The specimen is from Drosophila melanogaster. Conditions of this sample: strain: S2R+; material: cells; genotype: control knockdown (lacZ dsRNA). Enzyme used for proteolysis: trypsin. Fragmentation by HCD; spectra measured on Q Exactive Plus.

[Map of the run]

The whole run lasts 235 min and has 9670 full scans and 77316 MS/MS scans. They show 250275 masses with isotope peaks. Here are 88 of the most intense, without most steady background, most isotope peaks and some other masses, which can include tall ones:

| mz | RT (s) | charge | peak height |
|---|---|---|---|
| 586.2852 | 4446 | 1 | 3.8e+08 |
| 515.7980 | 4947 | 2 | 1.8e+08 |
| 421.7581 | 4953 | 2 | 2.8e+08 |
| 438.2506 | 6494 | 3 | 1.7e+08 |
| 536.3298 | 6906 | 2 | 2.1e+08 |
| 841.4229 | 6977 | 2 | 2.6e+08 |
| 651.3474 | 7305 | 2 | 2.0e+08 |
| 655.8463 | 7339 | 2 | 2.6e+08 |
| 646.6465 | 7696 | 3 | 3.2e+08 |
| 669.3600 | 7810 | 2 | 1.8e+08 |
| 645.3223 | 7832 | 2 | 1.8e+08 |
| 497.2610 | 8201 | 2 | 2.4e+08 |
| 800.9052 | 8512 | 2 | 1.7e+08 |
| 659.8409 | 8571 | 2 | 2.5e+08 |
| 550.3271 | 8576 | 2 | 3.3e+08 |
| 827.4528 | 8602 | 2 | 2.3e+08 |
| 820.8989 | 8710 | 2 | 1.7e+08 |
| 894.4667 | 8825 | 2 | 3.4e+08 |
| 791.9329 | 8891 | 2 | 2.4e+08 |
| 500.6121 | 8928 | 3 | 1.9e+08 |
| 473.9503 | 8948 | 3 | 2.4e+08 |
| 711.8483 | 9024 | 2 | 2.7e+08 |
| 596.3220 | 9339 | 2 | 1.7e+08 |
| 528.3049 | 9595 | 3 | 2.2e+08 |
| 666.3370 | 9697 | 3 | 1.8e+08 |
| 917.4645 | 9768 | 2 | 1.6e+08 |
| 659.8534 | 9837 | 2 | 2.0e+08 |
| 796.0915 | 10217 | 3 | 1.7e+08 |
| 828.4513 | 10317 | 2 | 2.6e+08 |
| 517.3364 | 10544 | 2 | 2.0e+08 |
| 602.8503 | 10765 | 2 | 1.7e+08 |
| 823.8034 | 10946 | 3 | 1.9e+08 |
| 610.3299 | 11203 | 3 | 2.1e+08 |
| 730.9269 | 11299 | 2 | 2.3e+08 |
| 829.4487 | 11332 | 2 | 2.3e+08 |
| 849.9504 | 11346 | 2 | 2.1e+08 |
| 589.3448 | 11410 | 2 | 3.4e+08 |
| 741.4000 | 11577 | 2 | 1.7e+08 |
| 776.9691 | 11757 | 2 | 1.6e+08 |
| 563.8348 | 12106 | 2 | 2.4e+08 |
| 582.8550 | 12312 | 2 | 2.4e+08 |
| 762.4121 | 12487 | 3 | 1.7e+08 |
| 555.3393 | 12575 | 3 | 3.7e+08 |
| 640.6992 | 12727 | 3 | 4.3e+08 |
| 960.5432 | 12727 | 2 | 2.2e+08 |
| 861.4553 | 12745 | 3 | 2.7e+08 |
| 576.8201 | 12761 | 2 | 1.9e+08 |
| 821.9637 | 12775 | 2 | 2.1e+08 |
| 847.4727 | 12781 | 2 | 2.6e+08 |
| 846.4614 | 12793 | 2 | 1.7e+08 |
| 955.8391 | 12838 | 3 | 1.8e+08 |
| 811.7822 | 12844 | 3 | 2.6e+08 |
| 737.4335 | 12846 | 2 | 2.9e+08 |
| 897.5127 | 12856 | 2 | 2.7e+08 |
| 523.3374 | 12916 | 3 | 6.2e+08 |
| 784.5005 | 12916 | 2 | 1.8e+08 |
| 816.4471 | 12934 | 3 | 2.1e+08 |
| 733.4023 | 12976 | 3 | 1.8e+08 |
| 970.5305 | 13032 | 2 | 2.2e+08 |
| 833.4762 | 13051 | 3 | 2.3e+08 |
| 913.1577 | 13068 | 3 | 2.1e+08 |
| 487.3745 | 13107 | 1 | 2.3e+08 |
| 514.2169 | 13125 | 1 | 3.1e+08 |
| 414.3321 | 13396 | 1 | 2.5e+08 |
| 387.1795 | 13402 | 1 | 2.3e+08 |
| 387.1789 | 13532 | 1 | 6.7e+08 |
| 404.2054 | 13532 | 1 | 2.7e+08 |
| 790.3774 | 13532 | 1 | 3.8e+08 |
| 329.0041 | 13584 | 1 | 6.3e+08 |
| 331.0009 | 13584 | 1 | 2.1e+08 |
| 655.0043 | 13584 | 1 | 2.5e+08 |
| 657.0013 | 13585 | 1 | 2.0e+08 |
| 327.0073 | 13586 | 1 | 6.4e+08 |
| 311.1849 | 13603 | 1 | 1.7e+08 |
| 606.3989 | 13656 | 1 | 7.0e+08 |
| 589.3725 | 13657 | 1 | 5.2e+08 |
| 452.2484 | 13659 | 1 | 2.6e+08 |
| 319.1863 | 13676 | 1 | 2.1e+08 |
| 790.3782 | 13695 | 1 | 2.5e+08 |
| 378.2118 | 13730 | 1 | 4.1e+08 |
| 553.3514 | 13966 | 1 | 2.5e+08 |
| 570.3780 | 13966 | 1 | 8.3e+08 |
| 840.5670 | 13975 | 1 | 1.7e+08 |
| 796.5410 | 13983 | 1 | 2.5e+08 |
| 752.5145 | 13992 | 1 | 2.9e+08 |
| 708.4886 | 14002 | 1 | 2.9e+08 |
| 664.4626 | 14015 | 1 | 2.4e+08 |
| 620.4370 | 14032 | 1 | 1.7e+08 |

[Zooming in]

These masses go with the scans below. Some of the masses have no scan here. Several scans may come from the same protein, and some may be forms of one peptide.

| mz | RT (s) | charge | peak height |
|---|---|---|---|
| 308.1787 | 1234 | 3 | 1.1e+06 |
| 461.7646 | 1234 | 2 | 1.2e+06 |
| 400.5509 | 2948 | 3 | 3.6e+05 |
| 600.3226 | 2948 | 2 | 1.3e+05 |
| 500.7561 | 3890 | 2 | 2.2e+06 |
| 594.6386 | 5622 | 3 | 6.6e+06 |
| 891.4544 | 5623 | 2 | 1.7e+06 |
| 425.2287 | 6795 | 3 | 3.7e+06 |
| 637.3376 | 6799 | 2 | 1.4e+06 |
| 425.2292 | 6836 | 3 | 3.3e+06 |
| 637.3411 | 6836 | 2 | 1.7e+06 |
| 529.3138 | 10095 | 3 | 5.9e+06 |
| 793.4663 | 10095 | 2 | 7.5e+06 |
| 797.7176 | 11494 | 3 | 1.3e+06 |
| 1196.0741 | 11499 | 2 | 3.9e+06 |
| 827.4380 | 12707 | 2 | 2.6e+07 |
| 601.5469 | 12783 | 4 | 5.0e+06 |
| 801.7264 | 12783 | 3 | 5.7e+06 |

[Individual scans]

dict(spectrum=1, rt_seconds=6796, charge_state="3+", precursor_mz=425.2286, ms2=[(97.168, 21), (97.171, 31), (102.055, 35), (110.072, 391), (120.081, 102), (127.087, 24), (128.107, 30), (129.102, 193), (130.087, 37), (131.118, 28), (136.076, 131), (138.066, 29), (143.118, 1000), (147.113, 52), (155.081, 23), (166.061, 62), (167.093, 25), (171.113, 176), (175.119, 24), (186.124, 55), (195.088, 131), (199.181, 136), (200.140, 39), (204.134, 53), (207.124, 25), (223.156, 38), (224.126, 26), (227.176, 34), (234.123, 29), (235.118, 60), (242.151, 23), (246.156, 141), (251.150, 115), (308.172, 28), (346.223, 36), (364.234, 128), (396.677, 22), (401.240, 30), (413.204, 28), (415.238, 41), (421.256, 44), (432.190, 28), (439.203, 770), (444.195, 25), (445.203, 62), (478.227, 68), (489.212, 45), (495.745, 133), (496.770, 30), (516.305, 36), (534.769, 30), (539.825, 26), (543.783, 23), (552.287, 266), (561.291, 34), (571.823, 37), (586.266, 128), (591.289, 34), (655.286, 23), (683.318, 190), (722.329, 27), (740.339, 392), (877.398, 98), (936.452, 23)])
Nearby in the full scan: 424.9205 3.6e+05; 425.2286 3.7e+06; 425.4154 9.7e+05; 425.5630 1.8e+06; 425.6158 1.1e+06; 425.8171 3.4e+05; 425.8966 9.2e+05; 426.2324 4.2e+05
Ions assigned:
- y1, 147.113
- y2, 204.134
- y3, 432.190
- y4, 489.212
- y5, 586.266
- y6, 683.318
- y7, 740.339
- y8, 877.398
- y8^2, 439.203
- y9^2, 495.745
- y10^2, 552.287
- b2, 171.113
- y1-H2O, 129.102
- y1-NH3, 130.087
- y2-H2O, 186.124
- a2, 143.118
- internal-GP-CO, 127.087
- internal-GP, 155.081
- internal-HG-CO, 167.093
- internal-HG, 195.088
- internal-LL-CO, 199.181
- internal-LH-CO, 223.156
- internal-LL, 227.176
- internal-LH, 251.150
- internal-LHG, 308.172
- internal-LLH, 364.234
- internal-LLHG, 421.256
- H immonium, 110.072
Ranked matches:
1) GLLLHGPPGC(+125.05)GK (0.99)
Protein: Smallminded, isoform A (smid, Q9VS62)

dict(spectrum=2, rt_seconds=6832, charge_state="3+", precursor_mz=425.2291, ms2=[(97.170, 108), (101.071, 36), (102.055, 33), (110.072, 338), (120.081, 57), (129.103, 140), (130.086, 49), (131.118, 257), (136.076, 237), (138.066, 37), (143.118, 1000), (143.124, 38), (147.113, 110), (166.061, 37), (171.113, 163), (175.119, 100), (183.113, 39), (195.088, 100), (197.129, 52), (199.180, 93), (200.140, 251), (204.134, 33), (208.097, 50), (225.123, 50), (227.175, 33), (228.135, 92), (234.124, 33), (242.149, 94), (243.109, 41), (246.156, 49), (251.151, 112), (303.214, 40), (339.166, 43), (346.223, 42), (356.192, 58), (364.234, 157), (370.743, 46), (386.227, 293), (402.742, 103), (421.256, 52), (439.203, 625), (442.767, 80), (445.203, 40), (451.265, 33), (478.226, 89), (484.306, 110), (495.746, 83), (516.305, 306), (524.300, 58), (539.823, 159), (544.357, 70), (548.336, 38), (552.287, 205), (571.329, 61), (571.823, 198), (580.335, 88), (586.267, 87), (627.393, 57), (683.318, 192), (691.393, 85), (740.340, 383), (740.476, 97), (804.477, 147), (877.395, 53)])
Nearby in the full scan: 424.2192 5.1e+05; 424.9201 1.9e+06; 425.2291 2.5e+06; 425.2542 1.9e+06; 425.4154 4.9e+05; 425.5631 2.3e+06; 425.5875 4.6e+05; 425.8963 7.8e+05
The same precursor as scan 1. The peaks in common include scan 1's y2, y5, y6, y7, y8, y8^2, y9^2 and y10^2.
Ions assigned:
- y1, 147.113
- y2, 204.134
- y5, 586.267
- y6, 683.318
- y7, 740.340
- y8, 877.395
- y8^2, 439.203
- y9^2, 495.746
- y10^2, 552.287
- b2, 171.113
- y1-H2O, 129.103
- y1-NH3, 130.086
- a2, 143.118
- internal-HG, 195.088
- internal-LL-CO, 199.180
- internal-LL, 227.175
- internal-LH, 251.151
- internal-LLH, 364.234
- internal-LLHG, 421.256
- H immonium, 110.072
Ranked matches:
1) GLLLHGPPGC(+125.05)GK (0.99)
Protein: Smallminded, isoform A (smid, Q9VS62)
Probably co-isolated: LQNILM(+15.99)QLRK (3+), giving b2 242.149, y2 303.214, b3 356.192, y4 544.357, y5 691.393, y6 804.477

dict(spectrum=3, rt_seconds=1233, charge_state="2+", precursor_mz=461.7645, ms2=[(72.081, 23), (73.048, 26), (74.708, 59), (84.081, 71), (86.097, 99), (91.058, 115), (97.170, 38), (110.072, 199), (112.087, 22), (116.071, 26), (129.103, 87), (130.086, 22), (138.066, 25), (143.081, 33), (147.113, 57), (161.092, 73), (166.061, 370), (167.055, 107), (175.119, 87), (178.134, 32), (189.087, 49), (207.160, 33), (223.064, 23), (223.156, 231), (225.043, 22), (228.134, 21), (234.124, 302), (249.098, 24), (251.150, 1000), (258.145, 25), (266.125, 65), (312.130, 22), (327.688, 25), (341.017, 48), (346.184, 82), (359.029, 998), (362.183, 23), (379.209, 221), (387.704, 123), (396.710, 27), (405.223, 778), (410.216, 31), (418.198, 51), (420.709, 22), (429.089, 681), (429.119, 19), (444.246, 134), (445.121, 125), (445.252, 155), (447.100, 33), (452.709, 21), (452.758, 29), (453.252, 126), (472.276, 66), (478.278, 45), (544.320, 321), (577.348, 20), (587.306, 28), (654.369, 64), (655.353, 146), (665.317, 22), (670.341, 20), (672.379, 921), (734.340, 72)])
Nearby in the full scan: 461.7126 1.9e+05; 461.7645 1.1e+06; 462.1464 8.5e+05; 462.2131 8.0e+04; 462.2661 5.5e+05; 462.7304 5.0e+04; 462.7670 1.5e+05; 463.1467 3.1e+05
Ions assigned:
- y1, 175.119
- y3, 346.184
- y4, 445.252
- y5, 544.320
- y6, 672.379
- y7^2, 405.223
- b2, 251.150
- b3, 379.209
- b4, 478.278
- b5, 577.348
- y6-NH3, 655.353
- y7-NH3^2, 396.710
- b3-NH3, 362.183
- a2, 223.156
- prec-H2O^2, 452.758
- prec-NH3^2, 453.252
- internal-QV, 228.134
- internal-HQ, 266.125
- V immonium, 72.081
- L/I immonium, 86.097
- H immonium, 110.072
- R-NH3 immonium, 112.087
Ranked matches:
1) LHQVVGNR (0.99)
Protein: Smallminded, isoform A (smid, Q9VS62)

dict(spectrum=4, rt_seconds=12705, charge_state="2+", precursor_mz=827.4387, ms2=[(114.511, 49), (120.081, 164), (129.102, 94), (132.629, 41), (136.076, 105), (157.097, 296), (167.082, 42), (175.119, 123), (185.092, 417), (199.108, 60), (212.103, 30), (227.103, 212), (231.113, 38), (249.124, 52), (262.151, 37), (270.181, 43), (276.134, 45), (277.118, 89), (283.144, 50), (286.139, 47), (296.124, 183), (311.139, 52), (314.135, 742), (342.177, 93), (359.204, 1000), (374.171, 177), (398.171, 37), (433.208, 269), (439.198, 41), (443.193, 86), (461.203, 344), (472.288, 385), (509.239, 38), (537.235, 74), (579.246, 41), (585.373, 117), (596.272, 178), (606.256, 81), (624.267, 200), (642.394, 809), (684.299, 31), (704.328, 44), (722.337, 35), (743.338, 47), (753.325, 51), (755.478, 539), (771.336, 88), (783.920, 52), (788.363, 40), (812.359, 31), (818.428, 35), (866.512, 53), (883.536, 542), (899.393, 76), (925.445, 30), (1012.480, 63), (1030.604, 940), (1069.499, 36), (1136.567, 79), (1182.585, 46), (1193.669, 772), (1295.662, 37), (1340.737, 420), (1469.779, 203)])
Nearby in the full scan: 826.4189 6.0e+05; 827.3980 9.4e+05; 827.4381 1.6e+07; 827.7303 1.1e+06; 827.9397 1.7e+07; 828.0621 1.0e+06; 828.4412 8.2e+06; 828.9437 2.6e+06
Ions assigned:
- y1, 175.119
- y2, 262.151
- y3, 359.204
- y4, 472.288
- y5, 585.373
- y6, 642.394
- y7, 755.478
- y8, 883.536
- y9, 1030.604
- y10, 1193.669
- y11, 1340.737
- y12, 1469.779
- y13^2, 783.920
- b2, 185.092
- b3, 314.135
- b4, 461.203
- b5, 624.267
- b6, 771.336
- b7, 899.393
- b8, 1012.480
- b9, 1069.499
- b10, 1182.585
- b11, 1295.662
- y3-NH3, 342.177
- y8-NH3, 866.512
- b2-H2O, 167.082
- b3-H2O, 296.124
- b4-H2O, 443.193
- b5-H2O, 606.256
- b6-H2O, 753.325
- a2, 157.097
- a3, 286.139
- a4, 433.208
- a5, 596.272
- a6, 743.338
- prec-H2O^2, 818.428
- internal-PE-CO, 199.108
- internal-PE, 227.103
- internal-EF-CO, 249.124
- internal-FQ, 276.134
- internal-EF, 277.118
- internal-FY-CO, 283.144
- internal-FY, 311.139
- internal-PEF, 374.171
- internal-YFQ, 439.198
- internal-PEFY, 537.235
- internal-PEFYF, 684.299
- internal-PEFYFQ, 812.359
- F immonium, 120.081
- Y immonium, 136.076
Ranked matches:
1) SPEFYFQLGLLPSR (0.99)
Protein: Smallminded, isoform A (smid, Q9VS62)

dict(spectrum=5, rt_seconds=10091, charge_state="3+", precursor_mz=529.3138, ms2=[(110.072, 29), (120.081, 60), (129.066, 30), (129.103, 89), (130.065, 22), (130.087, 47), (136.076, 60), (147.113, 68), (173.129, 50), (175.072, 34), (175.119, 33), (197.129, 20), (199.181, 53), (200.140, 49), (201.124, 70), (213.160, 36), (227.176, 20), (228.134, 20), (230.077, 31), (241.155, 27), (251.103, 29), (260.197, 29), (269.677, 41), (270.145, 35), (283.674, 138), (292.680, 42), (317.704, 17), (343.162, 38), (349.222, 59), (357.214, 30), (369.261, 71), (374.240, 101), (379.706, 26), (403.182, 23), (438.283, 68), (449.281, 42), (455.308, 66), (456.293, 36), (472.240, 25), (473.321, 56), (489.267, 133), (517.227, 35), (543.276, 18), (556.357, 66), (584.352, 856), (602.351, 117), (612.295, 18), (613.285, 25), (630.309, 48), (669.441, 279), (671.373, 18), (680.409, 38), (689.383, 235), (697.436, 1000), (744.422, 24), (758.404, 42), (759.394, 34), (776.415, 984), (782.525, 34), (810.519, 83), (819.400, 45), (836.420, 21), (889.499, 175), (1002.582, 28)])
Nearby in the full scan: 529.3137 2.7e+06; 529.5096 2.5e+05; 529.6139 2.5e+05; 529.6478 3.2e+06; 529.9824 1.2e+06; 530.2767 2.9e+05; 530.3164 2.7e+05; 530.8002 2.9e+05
Ions assigned:
- y1, 147.113
- y2, 260.197
- y3, 374.240
- y4, 489.267
- y5, 602.351
- y6, 689.383
- y7, 776.415
- y8, 889.499
- y9, 1002.582
- b3, 369.261
- b4, 456.293
- b5, 584.352
- b5^2, 292.680
- b6, 697.436
- b6^2, 349.222
- b7, 810.519
- b8^2, 449.281
- y1-H2O, 129.103
- y1-NH3, 130.087
- y3-NH3, 357.214
- y4-NH3, 472.240
- y6-H2O, 671.373
- y7-H2O, 758.404
- y7-NH3, 759.394
- y7-H2O^2, 379.706
- b4-H2O, 438.283
- b5-H2O^2, 283.674
- b6-NH3, 680.409
- a5, 556.357
- a6, 669.441
- a7, 782.525
- internal-IS-CO, 173.129
- internal-SS, 175.072
- internal-LI-CO, 199.181
- internal-NL-CO, 200.140
- internal-IS, 201.124
- internal-IV, 213.160
- internal-LI, 227.176
- internal-NL, 228.134
- internal-DN, 230.077
- internal-LDN, 343.162
- internal-SSLD, 403.182
Ranked matches:
1) RIVSQLISSLDNLK (0.99)
Protein: Smallminded, isoform A (smid, Q9VS62)

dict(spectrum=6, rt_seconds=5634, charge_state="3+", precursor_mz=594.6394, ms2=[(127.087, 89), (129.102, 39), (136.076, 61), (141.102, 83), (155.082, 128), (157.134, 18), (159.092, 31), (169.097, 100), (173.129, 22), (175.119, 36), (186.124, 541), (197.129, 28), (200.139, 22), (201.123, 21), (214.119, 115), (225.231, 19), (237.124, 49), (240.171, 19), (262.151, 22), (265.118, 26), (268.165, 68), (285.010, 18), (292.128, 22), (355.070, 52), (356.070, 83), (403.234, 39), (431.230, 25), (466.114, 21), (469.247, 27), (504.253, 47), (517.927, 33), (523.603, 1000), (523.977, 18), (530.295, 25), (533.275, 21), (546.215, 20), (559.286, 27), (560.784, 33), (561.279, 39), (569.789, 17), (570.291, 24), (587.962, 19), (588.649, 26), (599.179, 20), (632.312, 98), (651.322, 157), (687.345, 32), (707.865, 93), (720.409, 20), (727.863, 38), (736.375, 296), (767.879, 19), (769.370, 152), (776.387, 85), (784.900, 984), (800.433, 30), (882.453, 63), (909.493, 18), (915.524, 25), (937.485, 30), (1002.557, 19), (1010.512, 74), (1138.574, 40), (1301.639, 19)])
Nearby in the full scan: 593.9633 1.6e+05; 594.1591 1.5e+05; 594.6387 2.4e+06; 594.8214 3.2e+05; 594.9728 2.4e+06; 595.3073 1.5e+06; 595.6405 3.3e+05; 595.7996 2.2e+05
Ions assigned:
- y1, 175.119
- y2, 262.151
- y4, 504.253
- y5, 632.312
- y6, 769.370
- y7, 882.453
- y8, 1010.512
- y9, 1138.574
- y9^2, 569.789
- y10, 1301.639
- y10^2, 651.322
- y11^2, 707.865
- y12^2, 736.375
- y13^2, 784.900
- y13^3, 523.603
- b2, 214.119
- y9-H2O^2, 560.784
- y9-NH3^2, 561.279
- y12-NH3^2, 727.863
- y13-NH3^2, 776.387
- a2, 186.124
- internal-PG-CO, 127.087
- internal-PG, 155.082
- internal-VP, 197.129
- internal-PGL, 268.165
- internal-YQ, 292.128
- internal-PGLY, 431.230
- internal-LYQQ, 533.275
- internal-PGLYQ, 559.286
- internal-PGLYQQ, 687.345
- Y immonium, 136.076
- y9^2+i, 570.291
Ranked matches:
1) NVPGLYQQLHQNQSR (0.99)
Protein: Smallminded, isoform A (smid, Q9VS62)

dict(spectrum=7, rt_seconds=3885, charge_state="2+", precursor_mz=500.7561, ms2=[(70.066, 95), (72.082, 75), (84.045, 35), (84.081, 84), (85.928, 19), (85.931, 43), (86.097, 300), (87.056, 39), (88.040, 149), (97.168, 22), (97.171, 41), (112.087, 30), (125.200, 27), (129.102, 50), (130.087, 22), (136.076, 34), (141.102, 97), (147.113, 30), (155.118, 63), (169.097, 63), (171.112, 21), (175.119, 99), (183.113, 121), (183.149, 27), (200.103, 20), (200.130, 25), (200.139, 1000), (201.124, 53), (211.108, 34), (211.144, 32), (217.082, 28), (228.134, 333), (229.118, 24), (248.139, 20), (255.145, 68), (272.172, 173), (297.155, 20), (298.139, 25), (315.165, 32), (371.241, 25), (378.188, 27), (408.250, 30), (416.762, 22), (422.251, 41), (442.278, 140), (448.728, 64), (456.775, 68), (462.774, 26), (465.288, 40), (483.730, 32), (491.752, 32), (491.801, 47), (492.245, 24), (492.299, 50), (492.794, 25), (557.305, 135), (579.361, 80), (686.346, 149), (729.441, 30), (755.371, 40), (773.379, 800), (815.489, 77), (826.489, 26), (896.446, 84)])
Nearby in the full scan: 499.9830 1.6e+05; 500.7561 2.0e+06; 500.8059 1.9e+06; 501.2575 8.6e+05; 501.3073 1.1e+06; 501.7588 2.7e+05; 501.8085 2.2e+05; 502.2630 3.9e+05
Ions assigned:
- y1, 175.119
- y2, 272.172
- y3, 371.241
- y4, 442.278
- y5, 557.305
- y6, 686.346
- y7, 773.379
- b2, 228.134
- b3, 315.165
- y2-NH3, 255.145
- y7-H2O, 755.371
- y7-H2O^2, 378.188
- b2-NH3, 211.108
- b3-H2O, 297.155
- b3-NH3, 298.139
- a1, 87.056
- a2, 200.139
- prec-H2O^2, 491.752
- prec-NH3^2, 492.245
- internal-AV, 171.112
- internal-LS-H2O, 183.113
- internal-LS, 201.124
- internal-SE, 217.082
- P immonium, 70.066
- V immonium, 72.082
- E-H2O immonium, 84.045
- L/I immonium, 86.097
- D immonium, 88.040
- R-NH3 immonium, 112.087
Ranked matches:
1) NLSEDAVPR (0.99)
Protein: Smallminded, isoform A (smid, Q9VS62)
Probably co-isolated: APPRPPLPR (2+), giving b2 169.097, b4 422.251, y5 579.361, b7 729.441, b8 826.489

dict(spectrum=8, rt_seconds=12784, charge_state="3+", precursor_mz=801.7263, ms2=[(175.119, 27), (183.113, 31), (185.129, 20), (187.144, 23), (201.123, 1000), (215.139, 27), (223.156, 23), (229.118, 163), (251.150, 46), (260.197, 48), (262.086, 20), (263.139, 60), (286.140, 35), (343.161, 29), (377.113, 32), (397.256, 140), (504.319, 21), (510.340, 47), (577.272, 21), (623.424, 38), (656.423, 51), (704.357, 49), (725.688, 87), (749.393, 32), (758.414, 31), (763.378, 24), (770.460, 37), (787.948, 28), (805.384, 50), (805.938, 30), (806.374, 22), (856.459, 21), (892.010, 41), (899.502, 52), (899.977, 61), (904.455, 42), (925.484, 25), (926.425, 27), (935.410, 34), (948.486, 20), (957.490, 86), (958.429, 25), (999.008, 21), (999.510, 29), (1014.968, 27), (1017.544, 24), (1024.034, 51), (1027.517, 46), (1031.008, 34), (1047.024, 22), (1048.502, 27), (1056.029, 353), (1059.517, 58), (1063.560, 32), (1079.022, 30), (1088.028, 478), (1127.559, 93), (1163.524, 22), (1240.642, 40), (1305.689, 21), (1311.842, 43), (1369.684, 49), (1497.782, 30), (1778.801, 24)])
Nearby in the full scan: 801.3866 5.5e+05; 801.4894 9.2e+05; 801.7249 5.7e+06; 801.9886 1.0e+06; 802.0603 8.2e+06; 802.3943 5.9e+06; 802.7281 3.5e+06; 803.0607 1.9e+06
Ions assigned:
- y2, 260.197
- y3, 397.256
- y4, 510.340
- y5, 623.424
- y6, 770.460
- y7, 899.502
- y8, 1127.559
- y9, 1240.642
- y10, 1369.684
- y11, 1497.782
- y11^2, 749.393
- y12^2, 805.938
- y13^2, 856.459
- y14^2, 899.977
- y15^2, 957.490
- y16^2, 1031.008
- y17^2, 1059.517
- y18^2, 1088.028
- y18^3, 725.688
- y19^3, 763.378
- b2, 229.118
- b3, 286.140
- b4, 343.161
- b11, 1163.524
- y8-CH4SO, 1063.560
- y10-CH4SO, 1305.689
- y15-CH4SO^2, 925.484
- y15-H2O^2, 948.486
- y16-CH4SO^2, 999.008
- y17-CH4SO^2, 1027.517
- y18-CH4SO^2, 1056.029
- y18-H2O^2, 1079.022
- a2, 201.123
- internal-TL-CO, 187.144
- internal-TL, 215.139
- internal-IH-CO, 223.156
- internal-IH, 251.150
- internal-GGM(+15.99), 262.086
- internal-GGM(+15.99)D, 377.113
- y16-CH4SO^2+i, 999.510
Ranked matches:
1) DIGGM(+15.99)DSTLKELC(+125.05)EM(+15.99)LIHIK (0.99)
Protein: Smallminded, isoform A (smid, Q9VS62)

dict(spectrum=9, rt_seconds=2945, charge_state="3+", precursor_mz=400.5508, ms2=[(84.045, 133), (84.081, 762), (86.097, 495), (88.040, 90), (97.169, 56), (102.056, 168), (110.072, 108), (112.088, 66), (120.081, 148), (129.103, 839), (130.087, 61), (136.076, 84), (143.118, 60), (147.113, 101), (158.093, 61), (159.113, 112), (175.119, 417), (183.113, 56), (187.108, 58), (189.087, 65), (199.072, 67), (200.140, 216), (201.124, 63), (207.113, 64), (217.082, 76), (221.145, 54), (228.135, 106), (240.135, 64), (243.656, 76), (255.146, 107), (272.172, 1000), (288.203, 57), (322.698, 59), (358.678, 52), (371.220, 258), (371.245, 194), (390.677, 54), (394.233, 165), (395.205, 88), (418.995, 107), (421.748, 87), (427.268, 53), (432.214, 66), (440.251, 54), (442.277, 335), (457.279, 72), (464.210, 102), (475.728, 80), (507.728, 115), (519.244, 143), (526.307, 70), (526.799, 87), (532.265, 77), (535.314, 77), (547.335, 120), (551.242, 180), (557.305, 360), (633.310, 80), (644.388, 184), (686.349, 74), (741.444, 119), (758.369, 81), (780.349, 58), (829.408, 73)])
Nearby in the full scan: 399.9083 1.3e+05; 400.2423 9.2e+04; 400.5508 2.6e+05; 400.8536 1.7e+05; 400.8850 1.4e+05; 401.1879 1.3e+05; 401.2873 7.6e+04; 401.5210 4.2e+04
Relative to scan 7, this peptide measures about 199.13 Da heavier. Shared peaks include scan 7's y1, y2, y4, y5 and y6. Shifted by that mass: that scan's b2 to 427.268 (b4 here).
Ions assigned:
- y1, 175.119
- y2, 272.172
- y4, 442.277
- y5, 557.305
- y6, 686.349
- b2, 200.140
- b4, 427.268
- b7, 758.369
- b8, 829.408
- y1-NH3, 158.093
- y2-NH3, 255.146
- b2-NH3, 183.113
- E-H2O immonium, 84.045
- K-NH3 immonium, 84.081
- L/I immonium, 86.097
- D immonium, 88.040
- E immonium, 102.056
- R-NH3 immonium, 112.088
Ranked matches:
1) AKNLSEDAVPR (0.98)
Protein: Smallminded, isoform A (smid, Q9VS62)
Probably co-isolated: KQVTPPFKPR (3+), giving b4 457.279, y4 547.335, y5 644.388, y6 741.444

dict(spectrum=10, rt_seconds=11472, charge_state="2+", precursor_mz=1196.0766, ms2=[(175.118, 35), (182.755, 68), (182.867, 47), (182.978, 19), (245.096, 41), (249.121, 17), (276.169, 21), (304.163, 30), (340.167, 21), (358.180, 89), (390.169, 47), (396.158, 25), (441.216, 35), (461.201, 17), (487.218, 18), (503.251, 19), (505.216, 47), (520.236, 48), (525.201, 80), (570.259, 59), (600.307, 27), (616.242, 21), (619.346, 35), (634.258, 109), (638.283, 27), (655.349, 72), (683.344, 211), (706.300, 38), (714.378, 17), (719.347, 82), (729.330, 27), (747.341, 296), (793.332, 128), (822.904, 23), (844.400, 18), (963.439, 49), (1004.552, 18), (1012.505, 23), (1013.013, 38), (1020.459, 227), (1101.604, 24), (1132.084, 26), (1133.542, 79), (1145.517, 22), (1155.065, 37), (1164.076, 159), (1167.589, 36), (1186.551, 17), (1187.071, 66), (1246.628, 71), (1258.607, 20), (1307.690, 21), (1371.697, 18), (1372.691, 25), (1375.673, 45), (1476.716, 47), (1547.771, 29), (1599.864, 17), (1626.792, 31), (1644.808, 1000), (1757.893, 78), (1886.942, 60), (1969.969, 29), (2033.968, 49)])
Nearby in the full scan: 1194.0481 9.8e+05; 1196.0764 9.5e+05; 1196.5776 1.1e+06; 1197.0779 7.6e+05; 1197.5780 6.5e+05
Ions assigned:
- y1, 175.118
- y2, 304.163
- y4, 520.236
- y6, 706.300
- y7, 793.332
- y9, 963.439
- y10, 1020.459
- y11, 1133.542
- y12, 1246.628
- y13, 1375.673
- y14, 1476.716
- y16, 1644.808
- y16^2, 822.904
- y17, 1757.893
- y18, 1886.942
- y19, 2033.968
- b2, 245.096
- b3, 358.180
- b4, 505.216
- b5, 634.258
- b6, 747.341
- b7, 844.400
- b10, 1145.517
- b11, 1258.607
- b12, 1371.697
- y16-H2O, 1626.792
- y19-CH4SO, 1969.969
- b3-H2O, 340.167
- b4-CH4SO, 441.216
- b5-CH4SO, 570.259
- b5-H2O, 616.242
- b6-CH4SO, 683.344
- b6-H2O, 729.330
- b12-CH4SO, 1307.690
- a6, 719.347
- prec-CH4SO^2, 1164.076
- prec-H2O^2, 1187.071
- internal-LM(+15.99)E, 390.169
- internal-LM(+15.99)EI, 503.251
- internal-PLM(+15.99)EI, 600.307
- b12+i, 1372.691
Ranked matches:
1) M(+15.99)PLM(+15.99)EIPATELIGGISGESEER (0.99)
Protein: Smallminded, isoform A (smid, Q9VS62)

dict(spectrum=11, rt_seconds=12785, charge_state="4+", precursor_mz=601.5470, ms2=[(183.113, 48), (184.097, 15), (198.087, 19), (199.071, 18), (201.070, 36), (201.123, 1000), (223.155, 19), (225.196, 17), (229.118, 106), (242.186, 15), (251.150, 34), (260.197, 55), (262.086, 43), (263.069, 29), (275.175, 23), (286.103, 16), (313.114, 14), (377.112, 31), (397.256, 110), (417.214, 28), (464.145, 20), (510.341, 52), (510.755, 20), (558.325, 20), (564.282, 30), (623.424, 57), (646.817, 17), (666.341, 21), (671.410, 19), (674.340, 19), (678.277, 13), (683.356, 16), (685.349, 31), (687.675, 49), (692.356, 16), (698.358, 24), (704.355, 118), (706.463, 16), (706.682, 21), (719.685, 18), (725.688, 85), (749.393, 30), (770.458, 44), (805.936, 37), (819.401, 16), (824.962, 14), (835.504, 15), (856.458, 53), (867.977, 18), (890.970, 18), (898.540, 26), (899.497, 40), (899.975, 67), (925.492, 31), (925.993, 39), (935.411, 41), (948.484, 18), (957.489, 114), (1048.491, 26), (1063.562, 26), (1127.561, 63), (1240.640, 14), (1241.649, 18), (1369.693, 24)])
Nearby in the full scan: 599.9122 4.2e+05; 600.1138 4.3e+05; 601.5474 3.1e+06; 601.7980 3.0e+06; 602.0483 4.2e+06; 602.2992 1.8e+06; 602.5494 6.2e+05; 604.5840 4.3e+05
The same neutral mass as scan 8, in a different charge state and at about the same time. The peaks in common include that scan's y9, y10, y11^2, y12^2, y13^2, y14^2, y15^2 and y18^3.
Ions assigned:
- y2, 260.197
- y3, 397.256
- y4, 510.341
- y5, 623.424
- y6, 770.458
- y7, 899.497
- y8, 1127.561
- y8^2, 564.282
- y9, 1240.640
- y10, 1369.693
- y10^2, 685.349
- y11^2, 749.393
- y12^2, 805.936
- y13^2, 856.458
- y14^2, 899.975
- y15^2, 957.489
- y16^3, 687.675
- y17^3, 706.682
- y18^3, 725.688
- b2, 229.118
- y2-H2O, 242.186
- y6-CH4SO, 706.463
- y7-CH4SO, 835.504
- y8-CH4SO, 1063.562
- y14-CH4SO^2, 867.977
- y14-H2O^2, 890.970
- y15-CH4SO^2, 925.492
- y15-H2O^2, 948.484
- a2, 201.123
- internal-IH-CO, 223.155
- internal-IH, 251.150
- internal-GGM(+15.99), 262.086
- internal-M(+15.99)D, 263.069
- internal-GGM(+15.99)D, 377.112
- y15-CH4SO^2+i, 925.993
- y9+i, 1241.649
Ranked matches:
1) DIGGM(+15.99)DSTLKELC(+125.05)EM(+15.99)LIHIK (0.99)
Protein: Smallminded, isoform A (smid, Q9VS62)

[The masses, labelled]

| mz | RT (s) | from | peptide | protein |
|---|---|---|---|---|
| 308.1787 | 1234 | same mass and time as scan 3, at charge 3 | LHQVVGNR | smid |
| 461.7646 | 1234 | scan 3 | LHQVVGNR | smid |
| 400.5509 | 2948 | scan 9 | AKNLSEDAVPR | smid |
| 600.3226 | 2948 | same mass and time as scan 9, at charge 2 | AKNLSEDAVPR | smid |
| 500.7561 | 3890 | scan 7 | NLSEDAVPR | smid |
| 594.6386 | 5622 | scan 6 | NVPGLYQQLHQNQSR | smid |
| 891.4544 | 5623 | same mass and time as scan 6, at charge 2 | NVPGLYQQLHQNQSR | smid |
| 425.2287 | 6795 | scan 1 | GLLLHGPPGC(+125.05)GK | smid |
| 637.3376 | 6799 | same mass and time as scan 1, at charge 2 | GLLLHGPPGC(+125.05)GK | smid |
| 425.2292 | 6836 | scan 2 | GLLLHGPPGC(+125.05)GK | smid |
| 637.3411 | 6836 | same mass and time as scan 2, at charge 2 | GLLLHGPPGC(+125.05)GK | smid |
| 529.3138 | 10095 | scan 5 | RIVSQLISSLDNLK | smid |
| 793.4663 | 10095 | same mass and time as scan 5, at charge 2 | RIVSQLISSLDNLK | smid |
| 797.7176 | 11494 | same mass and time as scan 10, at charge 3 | M(+15.99)PLM(+15.99)EIPATELIGGISGESEER | smid |
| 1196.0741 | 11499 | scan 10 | M(+15.99)PLM(+15.99)EIPATELIGGISGESEER | smid |
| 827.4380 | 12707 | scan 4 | SPEFYFQLGLLPSR | smid |
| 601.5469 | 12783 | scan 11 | DIGGM(+15.99)DSTLKELC(+125.05)EM(+15.99)LIHIK | smid |
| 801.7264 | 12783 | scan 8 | DIGGM(+15.99)DSTLKELC(+125.05)EM(+15.99)LIHIK | smid |

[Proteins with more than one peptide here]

- Scans 1, 2, 3, 4, 5, 6, 7, 8, 9, 10 and 11: 9 peptides of Smallminded, isoform A (smid, Q9VS62). These scans cover residues 193-211, 217-231, 252-297, 310-331 and 369-382 of its 944 residues.